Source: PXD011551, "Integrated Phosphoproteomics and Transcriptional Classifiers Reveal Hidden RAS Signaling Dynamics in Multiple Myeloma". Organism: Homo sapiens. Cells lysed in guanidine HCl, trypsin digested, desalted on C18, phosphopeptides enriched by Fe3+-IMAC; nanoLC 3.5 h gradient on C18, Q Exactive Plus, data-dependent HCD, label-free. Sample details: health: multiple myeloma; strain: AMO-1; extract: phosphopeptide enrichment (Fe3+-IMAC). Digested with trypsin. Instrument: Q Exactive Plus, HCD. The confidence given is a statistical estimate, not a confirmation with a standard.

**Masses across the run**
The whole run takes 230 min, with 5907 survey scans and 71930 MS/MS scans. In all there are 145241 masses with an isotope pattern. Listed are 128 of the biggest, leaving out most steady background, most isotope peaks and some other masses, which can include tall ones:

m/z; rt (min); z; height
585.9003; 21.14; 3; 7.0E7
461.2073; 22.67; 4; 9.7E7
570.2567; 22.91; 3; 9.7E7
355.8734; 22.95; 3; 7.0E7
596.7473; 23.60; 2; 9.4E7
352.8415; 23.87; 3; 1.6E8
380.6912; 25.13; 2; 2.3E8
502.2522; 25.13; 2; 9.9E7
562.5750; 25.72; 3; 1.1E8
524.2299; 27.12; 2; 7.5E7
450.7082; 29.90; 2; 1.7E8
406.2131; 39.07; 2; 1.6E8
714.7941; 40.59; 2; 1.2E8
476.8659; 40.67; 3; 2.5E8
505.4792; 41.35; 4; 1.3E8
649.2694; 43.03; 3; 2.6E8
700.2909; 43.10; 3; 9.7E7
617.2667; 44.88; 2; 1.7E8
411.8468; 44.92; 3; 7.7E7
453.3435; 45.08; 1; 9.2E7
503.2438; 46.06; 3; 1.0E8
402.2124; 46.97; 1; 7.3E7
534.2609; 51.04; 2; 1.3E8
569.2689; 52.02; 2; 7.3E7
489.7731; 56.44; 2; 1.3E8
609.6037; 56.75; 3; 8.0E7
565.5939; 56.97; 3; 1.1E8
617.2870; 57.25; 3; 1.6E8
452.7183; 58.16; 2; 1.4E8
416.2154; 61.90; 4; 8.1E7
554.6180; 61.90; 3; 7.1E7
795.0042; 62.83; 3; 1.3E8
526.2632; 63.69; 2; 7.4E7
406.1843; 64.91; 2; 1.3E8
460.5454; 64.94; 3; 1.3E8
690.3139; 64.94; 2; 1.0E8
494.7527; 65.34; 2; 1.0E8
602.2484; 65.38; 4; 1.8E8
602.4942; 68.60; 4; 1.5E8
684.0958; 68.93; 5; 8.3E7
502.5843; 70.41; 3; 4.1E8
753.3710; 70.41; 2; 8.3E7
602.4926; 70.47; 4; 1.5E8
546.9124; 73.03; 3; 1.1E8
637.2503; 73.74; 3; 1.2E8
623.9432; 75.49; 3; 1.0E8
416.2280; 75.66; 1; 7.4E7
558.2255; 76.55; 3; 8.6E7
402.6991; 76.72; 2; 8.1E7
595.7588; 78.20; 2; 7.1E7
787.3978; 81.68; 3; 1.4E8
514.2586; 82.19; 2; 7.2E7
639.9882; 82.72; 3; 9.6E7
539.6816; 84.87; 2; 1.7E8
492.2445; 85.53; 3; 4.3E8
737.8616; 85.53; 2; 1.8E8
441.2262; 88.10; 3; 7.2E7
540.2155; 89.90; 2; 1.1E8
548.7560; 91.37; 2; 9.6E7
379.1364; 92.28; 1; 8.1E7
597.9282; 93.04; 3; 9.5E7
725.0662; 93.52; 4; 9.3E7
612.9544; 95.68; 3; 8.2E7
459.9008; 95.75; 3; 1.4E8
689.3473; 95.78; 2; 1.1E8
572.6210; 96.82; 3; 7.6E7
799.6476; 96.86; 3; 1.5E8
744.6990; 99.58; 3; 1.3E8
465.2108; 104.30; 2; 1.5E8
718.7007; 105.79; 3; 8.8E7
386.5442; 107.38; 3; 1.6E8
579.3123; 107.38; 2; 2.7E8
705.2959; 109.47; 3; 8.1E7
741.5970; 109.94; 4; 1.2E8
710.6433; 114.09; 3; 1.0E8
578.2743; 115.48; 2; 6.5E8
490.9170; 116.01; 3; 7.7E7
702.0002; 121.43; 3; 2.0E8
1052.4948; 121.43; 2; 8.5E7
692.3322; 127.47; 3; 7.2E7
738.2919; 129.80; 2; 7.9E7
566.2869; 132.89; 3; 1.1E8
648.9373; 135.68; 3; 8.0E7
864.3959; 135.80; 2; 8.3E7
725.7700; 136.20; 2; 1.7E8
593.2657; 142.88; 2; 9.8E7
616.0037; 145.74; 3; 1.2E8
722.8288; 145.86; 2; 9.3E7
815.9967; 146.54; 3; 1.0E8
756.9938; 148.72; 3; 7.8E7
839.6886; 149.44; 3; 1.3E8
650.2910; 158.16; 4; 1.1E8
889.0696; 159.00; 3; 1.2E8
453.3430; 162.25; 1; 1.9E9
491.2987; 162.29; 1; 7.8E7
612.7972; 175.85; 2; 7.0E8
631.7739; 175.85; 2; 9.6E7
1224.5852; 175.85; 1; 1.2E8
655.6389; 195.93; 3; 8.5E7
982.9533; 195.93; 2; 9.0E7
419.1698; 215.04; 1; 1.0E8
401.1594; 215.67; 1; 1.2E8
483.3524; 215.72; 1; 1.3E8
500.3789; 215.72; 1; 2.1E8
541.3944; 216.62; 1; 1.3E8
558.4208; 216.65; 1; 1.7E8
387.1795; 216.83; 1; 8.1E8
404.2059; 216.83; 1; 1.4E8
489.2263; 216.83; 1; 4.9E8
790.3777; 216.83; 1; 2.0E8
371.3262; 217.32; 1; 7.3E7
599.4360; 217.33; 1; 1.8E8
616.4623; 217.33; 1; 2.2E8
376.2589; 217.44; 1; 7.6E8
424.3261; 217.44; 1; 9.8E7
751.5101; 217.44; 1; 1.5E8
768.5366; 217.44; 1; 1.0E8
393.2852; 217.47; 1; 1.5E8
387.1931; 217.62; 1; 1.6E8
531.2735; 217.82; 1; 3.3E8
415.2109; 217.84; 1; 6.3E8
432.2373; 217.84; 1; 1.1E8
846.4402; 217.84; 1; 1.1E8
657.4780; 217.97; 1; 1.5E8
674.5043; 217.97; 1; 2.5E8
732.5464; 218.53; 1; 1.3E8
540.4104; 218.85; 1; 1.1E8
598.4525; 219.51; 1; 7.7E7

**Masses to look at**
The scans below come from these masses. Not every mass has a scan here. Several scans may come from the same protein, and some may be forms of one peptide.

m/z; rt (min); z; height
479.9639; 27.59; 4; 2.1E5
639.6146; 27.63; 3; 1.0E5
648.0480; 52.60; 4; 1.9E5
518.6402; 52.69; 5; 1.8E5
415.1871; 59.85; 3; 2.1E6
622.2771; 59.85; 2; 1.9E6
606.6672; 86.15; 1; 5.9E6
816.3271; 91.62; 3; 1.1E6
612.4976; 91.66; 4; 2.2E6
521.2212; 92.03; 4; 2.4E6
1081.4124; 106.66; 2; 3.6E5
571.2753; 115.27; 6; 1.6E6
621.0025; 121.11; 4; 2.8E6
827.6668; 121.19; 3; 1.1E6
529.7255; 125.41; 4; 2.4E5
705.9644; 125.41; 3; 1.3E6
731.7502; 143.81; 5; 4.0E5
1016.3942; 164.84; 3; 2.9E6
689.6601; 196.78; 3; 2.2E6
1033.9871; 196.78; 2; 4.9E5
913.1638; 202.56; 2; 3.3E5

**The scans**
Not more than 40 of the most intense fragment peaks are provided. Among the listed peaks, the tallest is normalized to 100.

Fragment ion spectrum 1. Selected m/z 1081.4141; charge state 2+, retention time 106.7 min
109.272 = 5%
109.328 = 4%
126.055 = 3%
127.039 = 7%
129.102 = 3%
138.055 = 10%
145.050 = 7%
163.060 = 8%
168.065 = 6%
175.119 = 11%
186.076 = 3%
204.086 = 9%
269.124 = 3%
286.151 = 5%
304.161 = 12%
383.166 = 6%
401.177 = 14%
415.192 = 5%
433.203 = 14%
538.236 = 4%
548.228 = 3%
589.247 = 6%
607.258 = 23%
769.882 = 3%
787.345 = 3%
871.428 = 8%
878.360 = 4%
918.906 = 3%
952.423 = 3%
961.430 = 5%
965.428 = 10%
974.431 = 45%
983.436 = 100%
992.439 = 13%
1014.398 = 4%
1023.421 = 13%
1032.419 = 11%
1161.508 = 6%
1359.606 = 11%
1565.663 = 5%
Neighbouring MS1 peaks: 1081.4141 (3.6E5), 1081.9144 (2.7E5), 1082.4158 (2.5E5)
Top hit: ERDHS(ph)PTPSVFNS(ph)DEER
How sure: 80%
Alternative assignments: ERDHS(ph)PTPS(ph)VFNSDEER [10%]
These differ only in where the modification sits.
Labelled peaks (top candidate): y1 175.12 | b2-17 269.12 | b2 286.15 | y2 304.16 | b3-18 383.17 | b3 401.18 | y3-18 415.19 | y3 433.20 | b4 538.24 | y4 548.23 | b5-98 607.26 | y7-98 878.36 | parent-98^2 1032.42 | y10-98 1161.51 | y12-98 1359.61

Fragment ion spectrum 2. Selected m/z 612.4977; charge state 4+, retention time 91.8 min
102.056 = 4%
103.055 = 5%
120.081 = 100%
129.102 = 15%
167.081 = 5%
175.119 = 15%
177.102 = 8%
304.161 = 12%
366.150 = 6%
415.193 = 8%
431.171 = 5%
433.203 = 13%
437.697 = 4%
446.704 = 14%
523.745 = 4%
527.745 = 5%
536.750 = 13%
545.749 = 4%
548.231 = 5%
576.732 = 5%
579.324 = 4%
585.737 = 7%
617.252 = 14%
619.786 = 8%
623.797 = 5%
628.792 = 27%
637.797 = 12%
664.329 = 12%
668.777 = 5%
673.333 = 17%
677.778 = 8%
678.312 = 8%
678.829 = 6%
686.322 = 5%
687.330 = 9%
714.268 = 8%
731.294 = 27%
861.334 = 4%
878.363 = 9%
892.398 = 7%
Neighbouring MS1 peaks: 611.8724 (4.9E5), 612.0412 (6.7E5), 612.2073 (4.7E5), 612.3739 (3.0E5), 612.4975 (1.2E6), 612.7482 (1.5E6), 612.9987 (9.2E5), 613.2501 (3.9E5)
Top hit: ERERDHS(ph)PTPSVFNS(ph)DEER
How sure: 95%
Labelled peaks: a1 102.06 | imm(F) 120.08 | y1 175.12 | y2 304.16 | y6-98^2 366.15 | b3 415.19 | y3 433.20 | b7-98^2 446.70 | b9-98^2 545.75 | y4 548.23 | b9-18^2 585.74 | y5-98 617.25 | b11-98^2 637.80 | b11-18^2 677.78 | b5 686.32 | b12-98^2 687.33 | y6-98 731.29 | y7-98 878.36 | b7-98 892.40

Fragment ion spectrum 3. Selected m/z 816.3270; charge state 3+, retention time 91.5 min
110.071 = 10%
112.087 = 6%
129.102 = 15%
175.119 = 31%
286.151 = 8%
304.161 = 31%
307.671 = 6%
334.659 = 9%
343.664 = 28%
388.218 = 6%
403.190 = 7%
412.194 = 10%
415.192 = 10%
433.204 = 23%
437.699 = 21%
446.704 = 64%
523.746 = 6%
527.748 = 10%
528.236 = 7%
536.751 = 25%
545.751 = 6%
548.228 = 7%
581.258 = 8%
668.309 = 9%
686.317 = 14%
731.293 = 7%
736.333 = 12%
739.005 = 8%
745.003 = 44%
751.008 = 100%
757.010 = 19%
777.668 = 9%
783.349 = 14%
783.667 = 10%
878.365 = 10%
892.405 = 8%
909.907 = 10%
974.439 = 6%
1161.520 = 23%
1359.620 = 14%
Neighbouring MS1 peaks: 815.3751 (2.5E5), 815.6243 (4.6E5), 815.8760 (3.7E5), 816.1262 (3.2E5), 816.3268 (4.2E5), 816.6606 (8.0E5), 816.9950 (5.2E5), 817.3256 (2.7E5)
Same neutral mass as scan 2, in a different charge state and at about the same time. The peaks in common include scan 2's b3, b5, y1, y2, y3 and y4.
Top hit: ERERDHS(ph)PTPSVFNS(ph)DEER
How sure: 98%
Labelled peaks: imm(H) 110.07 | imm(R-17) 112.09 | y1 175.12 | b2 286.15 | y2 304.16 | b5-18^2 334.66 | b5^2 343.66 | b6-18^2 403.19 | b6^2 412.19 | b3 415.19 | y3 433.20 | b7-98^2 446.70 | b9-98^2 545.75 | y4 548.23 | y10-98^2 581.26 | b5-18 668.31 | b5 686.32 | y6-98 731.29 | parent-98^3 783.67 | y7-98 878.37 | b7-98 892.41 | y10-98 1161.52 | y12-98 1359.62

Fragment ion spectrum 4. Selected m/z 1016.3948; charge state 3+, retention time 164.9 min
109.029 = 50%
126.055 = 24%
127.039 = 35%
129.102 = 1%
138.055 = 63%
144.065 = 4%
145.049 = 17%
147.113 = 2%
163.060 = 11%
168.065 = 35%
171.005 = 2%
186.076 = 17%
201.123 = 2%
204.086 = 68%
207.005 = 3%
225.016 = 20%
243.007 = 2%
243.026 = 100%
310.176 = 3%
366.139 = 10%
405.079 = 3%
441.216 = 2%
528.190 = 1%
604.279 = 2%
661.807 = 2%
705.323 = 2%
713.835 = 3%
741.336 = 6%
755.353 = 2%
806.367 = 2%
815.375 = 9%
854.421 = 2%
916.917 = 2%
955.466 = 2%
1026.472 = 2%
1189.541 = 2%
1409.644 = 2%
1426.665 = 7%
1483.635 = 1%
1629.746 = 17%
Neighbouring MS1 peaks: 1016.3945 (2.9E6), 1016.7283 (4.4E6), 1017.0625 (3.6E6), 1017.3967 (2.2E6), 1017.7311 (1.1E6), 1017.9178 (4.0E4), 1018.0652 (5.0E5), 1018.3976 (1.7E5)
Top hit: VTETEDDSDSDSDDDEDDVHVT(ph)IGDIK at M+1
How sure: 20%
Alternative assignments: VTETEDDS(ph)DSDSDDDEDDVHVTIGDIK at M+1 [5%]; VTET(ph)EDDSDSDSDDDEDDVHVTIGDIK at M+1 [5%]; VTETEDDSDSDS(ph)DDDEDDVHVTIGDIK at M+1 [5%]; other [65%]
These differ only in where the modification sits.
Labelled peaks (top candidate): y1-18 129.10 | y1 147.11 | b2 201.12

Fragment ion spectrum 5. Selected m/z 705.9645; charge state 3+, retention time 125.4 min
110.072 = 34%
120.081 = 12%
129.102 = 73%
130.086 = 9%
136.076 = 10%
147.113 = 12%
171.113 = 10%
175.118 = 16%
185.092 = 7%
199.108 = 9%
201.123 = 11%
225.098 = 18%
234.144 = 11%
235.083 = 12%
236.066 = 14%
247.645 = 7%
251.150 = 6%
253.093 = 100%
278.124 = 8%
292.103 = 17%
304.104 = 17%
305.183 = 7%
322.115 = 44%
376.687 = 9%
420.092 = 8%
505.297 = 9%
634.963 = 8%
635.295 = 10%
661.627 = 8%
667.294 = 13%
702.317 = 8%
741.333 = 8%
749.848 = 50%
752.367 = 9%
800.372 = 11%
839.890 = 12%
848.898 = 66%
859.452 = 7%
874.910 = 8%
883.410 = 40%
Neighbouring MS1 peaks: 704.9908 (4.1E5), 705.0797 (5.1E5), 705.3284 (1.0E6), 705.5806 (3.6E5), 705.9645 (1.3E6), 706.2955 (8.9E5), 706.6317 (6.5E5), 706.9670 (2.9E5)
Top hit: DHS(ph)PTPSVFNSDEERYR
How sure: 90%
Labelled peaks: imm(H) 110.07 | imm(F) 120.08 | imm(Y) 136.08 | internal-PT-28 171.11 | y1 175.12 | internal-PS 185.09 | internal-PT 199.11 | a2 225.10 | b2-18 235.08 | y3^2 247.65 | b2 253.09 | b3-98 322.12 | y5^2 376.69 | b3 420.09 | y12-17^2 741.33 | y12^2 749.85 | y5 752.37 | y13^2 800.37 | y14-18^2 839.89 | y14^2 848.90 | y15-98^2 883.41

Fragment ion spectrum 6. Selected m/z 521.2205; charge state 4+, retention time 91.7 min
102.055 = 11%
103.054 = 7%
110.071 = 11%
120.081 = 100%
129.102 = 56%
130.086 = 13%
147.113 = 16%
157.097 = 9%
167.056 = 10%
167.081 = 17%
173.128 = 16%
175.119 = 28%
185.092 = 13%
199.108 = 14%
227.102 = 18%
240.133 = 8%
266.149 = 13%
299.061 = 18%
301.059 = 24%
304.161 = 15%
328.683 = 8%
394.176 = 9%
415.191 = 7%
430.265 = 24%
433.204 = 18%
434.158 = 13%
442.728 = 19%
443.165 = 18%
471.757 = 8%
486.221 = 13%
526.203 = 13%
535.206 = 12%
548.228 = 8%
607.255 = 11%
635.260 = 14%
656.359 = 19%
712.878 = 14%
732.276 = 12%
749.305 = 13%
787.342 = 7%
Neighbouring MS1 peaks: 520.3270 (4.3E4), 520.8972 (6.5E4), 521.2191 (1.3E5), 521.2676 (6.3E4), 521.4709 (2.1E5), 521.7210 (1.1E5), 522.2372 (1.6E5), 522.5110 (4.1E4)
Against scan 3, the neutral mass is about 365.11 Da lighter. Recurring here: scan 3's y1, y2, y3 and y4.
Top hit: ERDHS(ph)PTPSVFNSDEER
How sure: 55%
Alternative assignments: ERDHSPT(ph)PSVFNSDEER [25%]; ERDHSPTPS(ph)VFNSDEER [10%]
These differ only in where the modification sits.
Labelled peaks (top candidate): a1 102.06 | imm(H) 110.07 | imm(F) 120.08 | internal-PS-28 157.10 | internal-PS-18 167.08 | y1 175.12 | internal-PS 185.09 | internal-PT 199.11 | y2 304.16 | y3-18 415.19 | y3 433.20 | b7-18^2 443.17 | b9-18^2 535.21 | y4 548.23 | b5-98 607.26 | y5 635.26 | y6-17 732.28 | y6 749.31

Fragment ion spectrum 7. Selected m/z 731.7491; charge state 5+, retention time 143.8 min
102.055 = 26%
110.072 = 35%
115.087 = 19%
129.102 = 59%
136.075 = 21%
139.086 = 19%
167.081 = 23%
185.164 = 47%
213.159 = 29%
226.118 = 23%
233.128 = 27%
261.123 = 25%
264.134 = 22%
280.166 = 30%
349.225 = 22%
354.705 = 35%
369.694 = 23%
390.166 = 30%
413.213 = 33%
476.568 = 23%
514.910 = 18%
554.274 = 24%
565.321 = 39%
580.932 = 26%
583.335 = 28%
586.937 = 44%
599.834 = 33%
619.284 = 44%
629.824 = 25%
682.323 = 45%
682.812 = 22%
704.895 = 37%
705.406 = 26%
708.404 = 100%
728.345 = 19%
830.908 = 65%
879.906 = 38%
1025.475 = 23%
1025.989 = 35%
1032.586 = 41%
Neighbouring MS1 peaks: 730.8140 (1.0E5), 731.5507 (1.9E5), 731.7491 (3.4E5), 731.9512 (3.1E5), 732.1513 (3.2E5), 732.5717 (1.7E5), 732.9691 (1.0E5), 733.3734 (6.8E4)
Top hit: GSRPGKS(ph)PERSHVSSEPYEPIS(ph)PPQVPVVHEK at M+1
How sure: 75%
Alternative assignments: GSRPGKSPERS(ph)HVSSEPYEPIS(ph)PPQVPVVHEK at M+1 [10%]; other [15%]
These differ only in where the modification sits.
Labelled peaks (top candidate): imm(E) 102.06 | imm(H) 110.07 | y1-18 129.10 | imm(Y) 136.08 | internal-PQ 226.12 | internal-PY-28 233.13 | internal-PY 261.12 | y6^2 354.71 | internal-EPY 390.17 | y3 413.21 | b14^3 514.91 | y10^2 565.32 | b6 583.34 | b16^3 586.94 | y11-98^2 599.83 | b17^3 619.28 | b12-98^2 629.82 | y13-98^2 704.90 | y6 708.40 | b13^2 728.35 | b16-98^2 830.91 | b16^2 879.91 | y9 1032.59

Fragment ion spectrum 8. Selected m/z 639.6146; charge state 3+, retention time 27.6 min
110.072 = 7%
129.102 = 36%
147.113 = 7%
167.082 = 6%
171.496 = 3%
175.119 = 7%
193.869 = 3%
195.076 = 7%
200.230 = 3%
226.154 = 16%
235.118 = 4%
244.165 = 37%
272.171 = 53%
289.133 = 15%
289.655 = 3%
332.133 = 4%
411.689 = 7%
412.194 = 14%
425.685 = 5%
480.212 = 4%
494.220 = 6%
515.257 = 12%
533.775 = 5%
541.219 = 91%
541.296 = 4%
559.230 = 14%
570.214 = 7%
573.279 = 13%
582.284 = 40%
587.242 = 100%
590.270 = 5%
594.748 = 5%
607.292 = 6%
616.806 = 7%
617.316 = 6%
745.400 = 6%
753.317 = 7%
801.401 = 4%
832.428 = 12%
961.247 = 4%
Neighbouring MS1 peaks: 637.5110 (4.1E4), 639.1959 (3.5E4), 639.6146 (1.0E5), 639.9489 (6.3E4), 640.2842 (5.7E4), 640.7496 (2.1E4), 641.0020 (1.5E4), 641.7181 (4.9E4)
Top hit: REEGDPS(ph)PHSGGVC(cam)KPK
How sure: 99%
Labelled peaks: imm(H) 110.07 | y1-18 129.10 | y1 147.11 | y2-18 226.15 | y2 244.17 | b8-98^2 425.69 | b9-98^2 494.22 | y10^2 533.78 | b5-17 570.21 | b5 587.24 | b12-98^2 594.75 | y7 745.40 | b7-98 753.32 | y8 832.43

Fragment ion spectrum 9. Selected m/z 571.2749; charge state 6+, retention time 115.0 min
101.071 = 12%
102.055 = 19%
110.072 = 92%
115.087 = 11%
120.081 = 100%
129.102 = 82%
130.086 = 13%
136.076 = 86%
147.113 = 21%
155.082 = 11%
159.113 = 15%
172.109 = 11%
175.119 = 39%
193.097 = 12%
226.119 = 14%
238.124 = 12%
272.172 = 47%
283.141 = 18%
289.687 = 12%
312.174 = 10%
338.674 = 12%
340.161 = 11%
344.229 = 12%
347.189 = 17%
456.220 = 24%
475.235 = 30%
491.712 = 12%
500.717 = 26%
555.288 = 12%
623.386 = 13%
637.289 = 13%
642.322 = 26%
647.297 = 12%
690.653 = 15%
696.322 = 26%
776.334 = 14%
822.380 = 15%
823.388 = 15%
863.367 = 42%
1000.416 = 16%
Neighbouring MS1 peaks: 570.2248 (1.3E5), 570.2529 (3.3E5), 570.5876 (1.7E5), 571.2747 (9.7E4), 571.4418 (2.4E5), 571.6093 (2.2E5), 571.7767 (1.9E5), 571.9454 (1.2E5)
Top hit: KSKS(ph)PIPGQGYLGTERPSSVSSVHSEGDYHR
How sure: 85%
Alternative assignments: other [15%]
Labelled peaks: imm(Q) 101.07 | imm(E) 102.06 | imm(H) 110.07 | imm(Y) 136.08 | internal-PG 155.08 | y1 175.12 | y3^2 238.12 | internal-PGQ 283.14 | y2 312.17 | internal-PGQG 340.16 | b3 344.23 | y3 475.24 | y8-18^2 491.71 | y8^2 500.72 | b6-98 623.39 | y11^2 637.29 | y5 647.30 | y19^3 696.32 | y6 776.33 | y15^2 822.38 | y7 863.37 | y8 1000.42

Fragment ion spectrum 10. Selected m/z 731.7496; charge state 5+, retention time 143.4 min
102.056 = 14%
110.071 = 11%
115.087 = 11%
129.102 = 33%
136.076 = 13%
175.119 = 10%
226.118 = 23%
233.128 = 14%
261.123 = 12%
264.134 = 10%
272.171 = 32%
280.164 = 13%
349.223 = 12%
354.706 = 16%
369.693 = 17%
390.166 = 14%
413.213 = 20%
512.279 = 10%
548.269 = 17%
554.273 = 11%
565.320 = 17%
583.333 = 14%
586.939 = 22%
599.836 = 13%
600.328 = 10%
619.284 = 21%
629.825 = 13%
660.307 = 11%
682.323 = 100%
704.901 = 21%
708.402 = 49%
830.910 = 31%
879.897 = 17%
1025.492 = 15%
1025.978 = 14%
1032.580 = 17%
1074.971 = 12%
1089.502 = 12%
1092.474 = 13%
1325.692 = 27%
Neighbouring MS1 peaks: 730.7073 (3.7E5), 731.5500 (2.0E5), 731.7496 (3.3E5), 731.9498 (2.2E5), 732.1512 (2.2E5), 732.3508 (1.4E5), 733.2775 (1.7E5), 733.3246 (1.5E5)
Top hit: GSRPGKS(ph)PERSHVSSEPYEPIS(ph)PPQVPVVHEK at M+1
How sure: 65%
Alternative assignments: GSRPGKSPERS(ph)HVSSEPYEPIS(ph)PPQVPVVHEK at M+1 [15%]; other [20%]
These differ only in where the modification sits.
Labelled peaks (top candidate): imm(E) 102.06 | imm(H) 110.07 | y1-18 129.10 | imm(Y) 136.08 | internal-PQ 226.12 | internal-PY-28 233.13 | internal-PY 261.12 | y6^2 354.71 | internal-EPY 390.17 | y3 413.21 | y4 512.28 | y10^2 565.32 | b6 583.33 | b16^3 586.94 | y11-98^2 599.84 | b17^3 619.28 | b12-98^2 629.83 | y13-98^2 704.90 | y6 708.40 | b16-98^2 830.91 | b16^2 879.90 | b19-98^2 1025.49 | y9 1032.58

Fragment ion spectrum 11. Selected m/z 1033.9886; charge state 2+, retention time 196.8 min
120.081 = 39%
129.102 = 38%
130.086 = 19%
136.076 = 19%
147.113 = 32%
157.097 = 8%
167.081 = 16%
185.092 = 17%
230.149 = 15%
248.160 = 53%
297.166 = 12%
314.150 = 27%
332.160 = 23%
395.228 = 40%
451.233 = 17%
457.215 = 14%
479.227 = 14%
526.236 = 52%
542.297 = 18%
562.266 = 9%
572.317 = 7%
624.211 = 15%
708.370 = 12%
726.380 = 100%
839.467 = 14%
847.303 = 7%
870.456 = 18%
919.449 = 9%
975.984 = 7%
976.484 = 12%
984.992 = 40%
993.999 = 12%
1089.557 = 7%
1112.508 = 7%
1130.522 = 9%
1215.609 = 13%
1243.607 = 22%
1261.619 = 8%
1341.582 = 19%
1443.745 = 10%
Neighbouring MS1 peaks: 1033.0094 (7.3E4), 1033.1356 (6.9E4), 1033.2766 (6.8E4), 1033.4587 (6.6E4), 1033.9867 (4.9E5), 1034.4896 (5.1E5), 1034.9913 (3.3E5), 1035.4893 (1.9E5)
Top hit: NDARS(ph)PGSISYLPSFFTK
How sure: 99%
Labelled peaks: imm(F) 120.08 | y1-18 129.10 | y1-17 130.09 | imm(Y) 136.08 | y1 147.11 | internal-PS-28 157.10 | internal-PS-18 167.08 | internal-PS 185.09 | y2-18 230.15 | y2 248.16 | internal-PSF-18 314.15 | internal-PSF 332.16 | y3 395.23 | b4 457.22 | internal-PSFF 479.23 | b5-98 526.24 | y4 542.30 | b5 624.21 | y6-18 708.37 | y6 726.38 | y7 839.47 | b8-18 847.30 | y16-98^2 870.46 | y16^2 919.45 | parent-98^2 984.99 | y9 1089.56 | b11-98 1130.52 | b12-98 1243.61 | b12 1341.58 | y13 1443.75

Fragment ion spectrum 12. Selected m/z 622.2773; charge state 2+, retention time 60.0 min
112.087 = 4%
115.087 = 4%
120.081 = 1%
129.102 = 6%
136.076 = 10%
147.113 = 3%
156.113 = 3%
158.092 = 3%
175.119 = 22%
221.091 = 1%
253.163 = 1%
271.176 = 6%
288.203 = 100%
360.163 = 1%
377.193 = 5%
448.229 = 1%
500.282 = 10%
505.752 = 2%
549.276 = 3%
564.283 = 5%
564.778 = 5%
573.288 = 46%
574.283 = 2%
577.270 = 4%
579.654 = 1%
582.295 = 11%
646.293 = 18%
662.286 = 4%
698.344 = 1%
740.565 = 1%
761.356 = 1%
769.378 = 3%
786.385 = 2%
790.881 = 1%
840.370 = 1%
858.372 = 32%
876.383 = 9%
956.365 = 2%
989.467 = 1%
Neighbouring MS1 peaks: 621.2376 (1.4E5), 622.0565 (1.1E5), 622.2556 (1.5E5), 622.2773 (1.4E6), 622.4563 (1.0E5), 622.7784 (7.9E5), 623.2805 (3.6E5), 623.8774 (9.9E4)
Top hit: YGRAES(ph)PDLR
How sure: 99%
Labelled peaks: imm(R-17) 112.09 | imm(Y) 136.08 | y1-17 158.09 | y1 175.12 | b2 221.09 | y2-17 271.18 | y2 288.20 | b3-17 360.16 | b3 377.19 | b4 448.23 | y4 500.28 | a5 549.28 | parent-98^2 573.29 | b5 577.27 | b6-98 646.29 | y6-98 698.34 | y7-98 769.38 | b8-98 858.37

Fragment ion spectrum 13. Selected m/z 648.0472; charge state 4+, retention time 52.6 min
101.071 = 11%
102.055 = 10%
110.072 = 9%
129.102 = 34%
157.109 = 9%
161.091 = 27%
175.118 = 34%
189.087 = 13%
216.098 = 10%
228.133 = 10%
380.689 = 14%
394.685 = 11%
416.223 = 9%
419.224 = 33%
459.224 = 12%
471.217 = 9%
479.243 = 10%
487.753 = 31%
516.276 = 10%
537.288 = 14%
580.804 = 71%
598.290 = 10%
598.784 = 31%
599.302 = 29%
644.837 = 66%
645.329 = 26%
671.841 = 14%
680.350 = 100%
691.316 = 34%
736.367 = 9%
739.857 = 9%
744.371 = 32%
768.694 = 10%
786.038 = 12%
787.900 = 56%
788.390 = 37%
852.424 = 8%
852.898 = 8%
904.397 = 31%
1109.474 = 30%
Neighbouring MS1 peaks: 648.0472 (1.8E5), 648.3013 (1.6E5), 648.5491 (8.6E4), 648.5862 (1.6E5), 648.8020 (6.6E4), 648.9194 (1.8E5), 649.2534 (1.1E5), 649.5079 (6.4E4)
Top hit: TSNRYS(ph)PESQAQSVHHQRPGSR
How sure: 98%
Labelled peaks: imm(Q) 101.07 | imm(E) 102.06 | imm(H) 110.07 | y1-18 157.11 | a2 161.09 | y1 175.12 | b2 189.09 | internal-SQ 216.10 | b7-98^2 394.69 | y4 416.22 | y7^2 419.22 | b4 459.22 | y8-17^2 479.24 | y8^2 487.75 | y9^2 537.29 | y10^2 580.80 | y11^2 644.84 | y12-17^2 671.84 | y12^2 680.35 | b6-98 691.32 | y14^2 787.90 | y15^2 852.42

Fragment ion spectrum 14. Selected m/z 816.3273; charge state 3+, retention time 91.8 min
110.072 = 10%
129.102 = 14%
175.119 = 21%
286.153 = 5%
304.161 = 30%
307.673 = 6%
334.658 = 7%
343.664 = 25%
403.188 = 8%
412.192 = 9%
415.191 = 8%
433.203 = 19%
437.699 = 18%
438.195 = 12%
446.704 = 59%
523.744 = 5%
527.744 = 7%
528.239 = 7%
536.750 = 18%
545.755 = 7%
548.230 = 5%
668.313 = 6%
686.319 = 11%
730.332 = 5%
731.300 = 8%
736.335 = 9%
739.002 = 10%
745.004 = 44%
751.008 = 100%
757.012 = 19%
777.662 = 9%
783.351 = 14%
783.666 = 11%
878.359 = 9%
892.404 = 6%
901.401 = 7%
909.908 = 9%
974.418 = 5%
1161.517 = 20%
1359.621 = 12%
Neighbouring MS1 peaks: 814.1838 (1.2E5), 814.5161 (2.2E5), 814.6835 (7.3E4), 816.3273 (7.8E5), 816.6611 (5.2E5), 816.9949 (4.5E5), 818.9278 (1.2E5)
Same precursor as scan 3 and at about the same time. Shared peaks include scan 3's b3, b5, b5^2, b6^2, y1, y2, y3 and y4.
Top hit: ERERDHS(ph)PTPSVFNS(ph)DEER
How sure: 95%
Labelled peaks: imm(H) 110.07 | y1 175.12 | b2 286.15 | y2 304.16 | b5-18^2 334.66 | b5^2 343.66 | b6-18^2 403.19 | b6^2 412.19 | b3 415.19 | y3 433.20 | b7-98^2 446.70 | b9-98^2 545.76 | y4 548.23 | b5-18 668.31 | b5 686.32 | y6-98 731.30 | parent-98^3 783.67 | y7-98 878.36 | b7-98 892.40 | y10-98 1161.52 | y12-98 1359.62

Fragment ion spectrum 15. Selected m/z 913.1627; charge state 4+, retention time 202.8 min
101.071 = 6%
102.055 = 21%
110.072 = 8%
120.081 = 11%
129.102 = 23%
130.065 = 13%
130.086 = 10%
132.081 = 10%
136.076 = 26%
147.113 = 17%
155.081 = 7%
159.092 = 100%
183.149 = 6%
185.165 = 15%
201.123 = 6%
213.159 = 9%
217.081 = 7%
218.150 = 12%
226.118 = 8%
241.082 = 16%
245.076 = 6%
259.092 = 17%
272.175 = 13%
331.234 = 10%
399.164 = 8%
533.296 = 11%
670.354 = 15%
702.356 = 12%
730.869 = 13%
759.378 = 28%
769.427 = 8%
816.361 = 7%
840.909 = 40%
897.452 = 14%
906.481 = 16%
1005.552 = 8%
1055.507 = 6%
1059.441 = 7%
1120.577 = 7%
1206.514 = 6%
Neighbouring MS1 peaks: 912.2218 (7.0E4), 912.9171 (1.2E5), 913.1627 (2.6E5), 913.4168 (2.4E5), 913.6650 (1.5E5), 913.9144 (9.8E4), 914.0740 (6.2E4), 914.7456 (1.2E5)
Top hit: LVS(ph)ELSGGTGGDEEEEWLYGGPWDVHVHSDLAK at M+1
How sure: 45%
Alternative assignments: LVSELS(ph)GGTGGDEEEEWLYGGPWDVHVHSDLAK at M+1 [40%]; LVSELSGGT(ph)GGDEEEEWLYGGPWDVHVHSDLAK at M+1 [15%]
These differ only in where the modification sits.
Labelled peaks (top candidate): imm(E) 102.06 | imm(H) 110.07 | y1-18 129.10 | y1-17 130.09 | imm(Y) 136.08 | y1 147.11 | internal-GP 155.08 | imm(W) 159.09 | a2 185.17 | y2-17 201.12 | b2 213.16 | internal-DE-28 217.08 | y2 218.15 | internal-EE-18 241.08 | internal-DE 245.08 | internal-EE 259.09 | y3 331.23 | internal-PWD 399.16 | y5 533.30 | y6 670.35 | y12^2 702.36 | y13^2 730.87 | y14^2 759.38 | y7 769.43 | y15^2 840.91 | y16^2 897.45 | y8 906.48 | y9 1005.55 | b12-98 1055.51 | y10 1120.58

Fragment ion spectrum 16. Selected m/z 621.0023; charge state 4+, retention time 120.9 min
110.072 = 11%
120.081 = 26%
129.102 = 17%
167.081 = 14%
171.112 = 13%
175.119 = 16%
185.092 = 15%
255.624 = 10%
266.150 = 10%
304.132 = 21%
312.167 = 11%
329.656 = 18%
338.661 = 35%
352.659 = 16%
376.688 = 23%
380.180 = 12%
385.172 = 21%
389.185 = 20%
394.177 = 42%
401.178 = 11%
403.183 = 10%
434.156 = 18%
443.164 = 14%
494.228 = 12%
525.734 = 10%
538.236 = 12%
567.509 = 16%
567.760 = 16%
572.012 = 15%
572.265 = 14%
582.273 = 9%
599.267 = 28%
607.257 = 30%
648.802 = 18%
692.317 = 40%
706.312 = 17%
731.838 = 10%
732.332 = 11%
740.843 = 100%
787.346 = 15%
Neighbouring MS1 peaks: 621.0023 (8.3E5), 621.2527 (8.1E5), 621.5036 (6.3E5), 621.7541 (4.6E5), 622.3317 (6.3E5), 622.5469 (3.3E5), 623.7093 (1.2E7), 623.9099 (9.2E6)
Top hit: ERDHS(ph)PTPSVFNS(ph)DEERYR
How sure: 95%
Labelled peaks: imm(H) 110.07 | imm(F) 120.08 | internal-PS-18 167.08 | y1 175.12 | internal-PS 185.09 | b5-98^2 304.13 | y4^2 312.17 | b6-98^2 352.66 | y5^2 376.69 | b3 401.18 | b7-98^2 403.18 | b7-18^2 443.16 | y8-98^2 525.73 | b4 538.24 | y9-98^2 599.27 | b5-98 607.26 | y10-98^2 648.80 | y11-98^2 692.32 | y12-98^2 740.84

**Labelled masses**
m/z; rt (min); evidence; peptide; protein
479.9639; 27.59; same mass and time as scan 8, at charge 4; REEGDPS(ph)PHSGGVC(cam)KPK; NCOR1
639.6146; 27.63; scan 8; REEGDPS(ph)PHSGGVC(cam)KPK; NCOR1
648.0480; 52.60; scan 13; TSNRYS(ph)PESQAQSVHHQRPGSR; NCOR1
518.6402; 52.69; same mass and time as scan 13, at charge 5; TSNRYS(ph)PESQAQSVHHQRPGSR; NCOR1
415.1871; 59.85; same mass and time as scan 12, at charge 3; YGRAES(ph)PDLR; FIP1L1
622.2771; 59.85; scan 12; YGRAES(ph)PDLR; FIP1L1
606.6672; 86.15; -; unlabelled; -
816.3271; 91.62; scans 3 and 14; ERERDHS(ph)PTPSVFNS(ph)DEER; FIP1L1
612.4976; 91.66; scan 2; ERERDHS(ph)PTPSVFNS(ph)DEER; FIP1L1
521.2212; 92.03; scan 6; ERDHS(ph)PTPSVFNSDEER (site uncertain); FIP1L1
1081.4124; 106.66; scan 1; ERDHS(ph)PTPSVFNS(ph)DEER (site uncertain); FIP1L1
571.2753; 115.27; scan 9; KSKS(ph)PIPGQGYLGTERPSSVSSVHSEGDYHR; NCOR1
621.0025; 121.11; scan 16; ERDHS(ph)PTPSVFNS(ph)DEERYR; FIP1L1
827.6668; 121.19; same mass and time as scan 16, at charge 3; ERDHS(ph)PTPSVFNS(ph)DEERYR; FIP1L1
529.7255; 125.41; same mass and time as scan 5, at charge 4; DHS(ph)PTPSVFNSDEERYR; FIP1L1
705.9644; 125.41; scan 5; DHS(ph)PTPSVFNSDEERYR; FIP1L1
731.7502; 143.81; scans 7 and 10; GSRPGKS(ph)PERSHVSSEPYEPIS(ph)PPQVPVVHEK at M+1 (site uncertain); NCOR1
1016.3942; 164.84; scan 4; VTETEDDSDSDSDDDEDDVHVT(ph)IGDIK at M+1 (only a guess); FIP1L1, if the peptide is right
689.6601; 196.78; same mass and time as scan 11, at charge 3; NDARS(ph)PGSISYLPSFFTK; NCOR1
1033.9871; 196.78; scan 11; NDARS(ph)PGSISYLPSFFTK; NCOR1
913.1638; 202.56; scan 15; LVS(ph)ELSGGTGGDEEEEWLYGGPWDVHVHSDLAK at M+1 (site uncertain); FIP1L1

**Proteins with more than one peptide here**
- Scans 1, 2, 3, 5, 6, 12, 14, 15 and 16: 6 peptides of Pre-mRNA 3'-end-processing factor FIP1 (FIP1L1, Q6UN15). These scans cover residues 9-41, 299-308 and 486-506 of its 594 residues. Scan 4 may belong here too.
- Scans 7, 8, 9, 11 and 13: 5 peptides of Nuclear receptor corepressor 1 (NCOR1, O75376). These scans cover residues 2097-2118, 2130-2161, 2180-2197, 2309-2325 and 2334-2364 of its 2440 residues. Scan 10 may belong here too.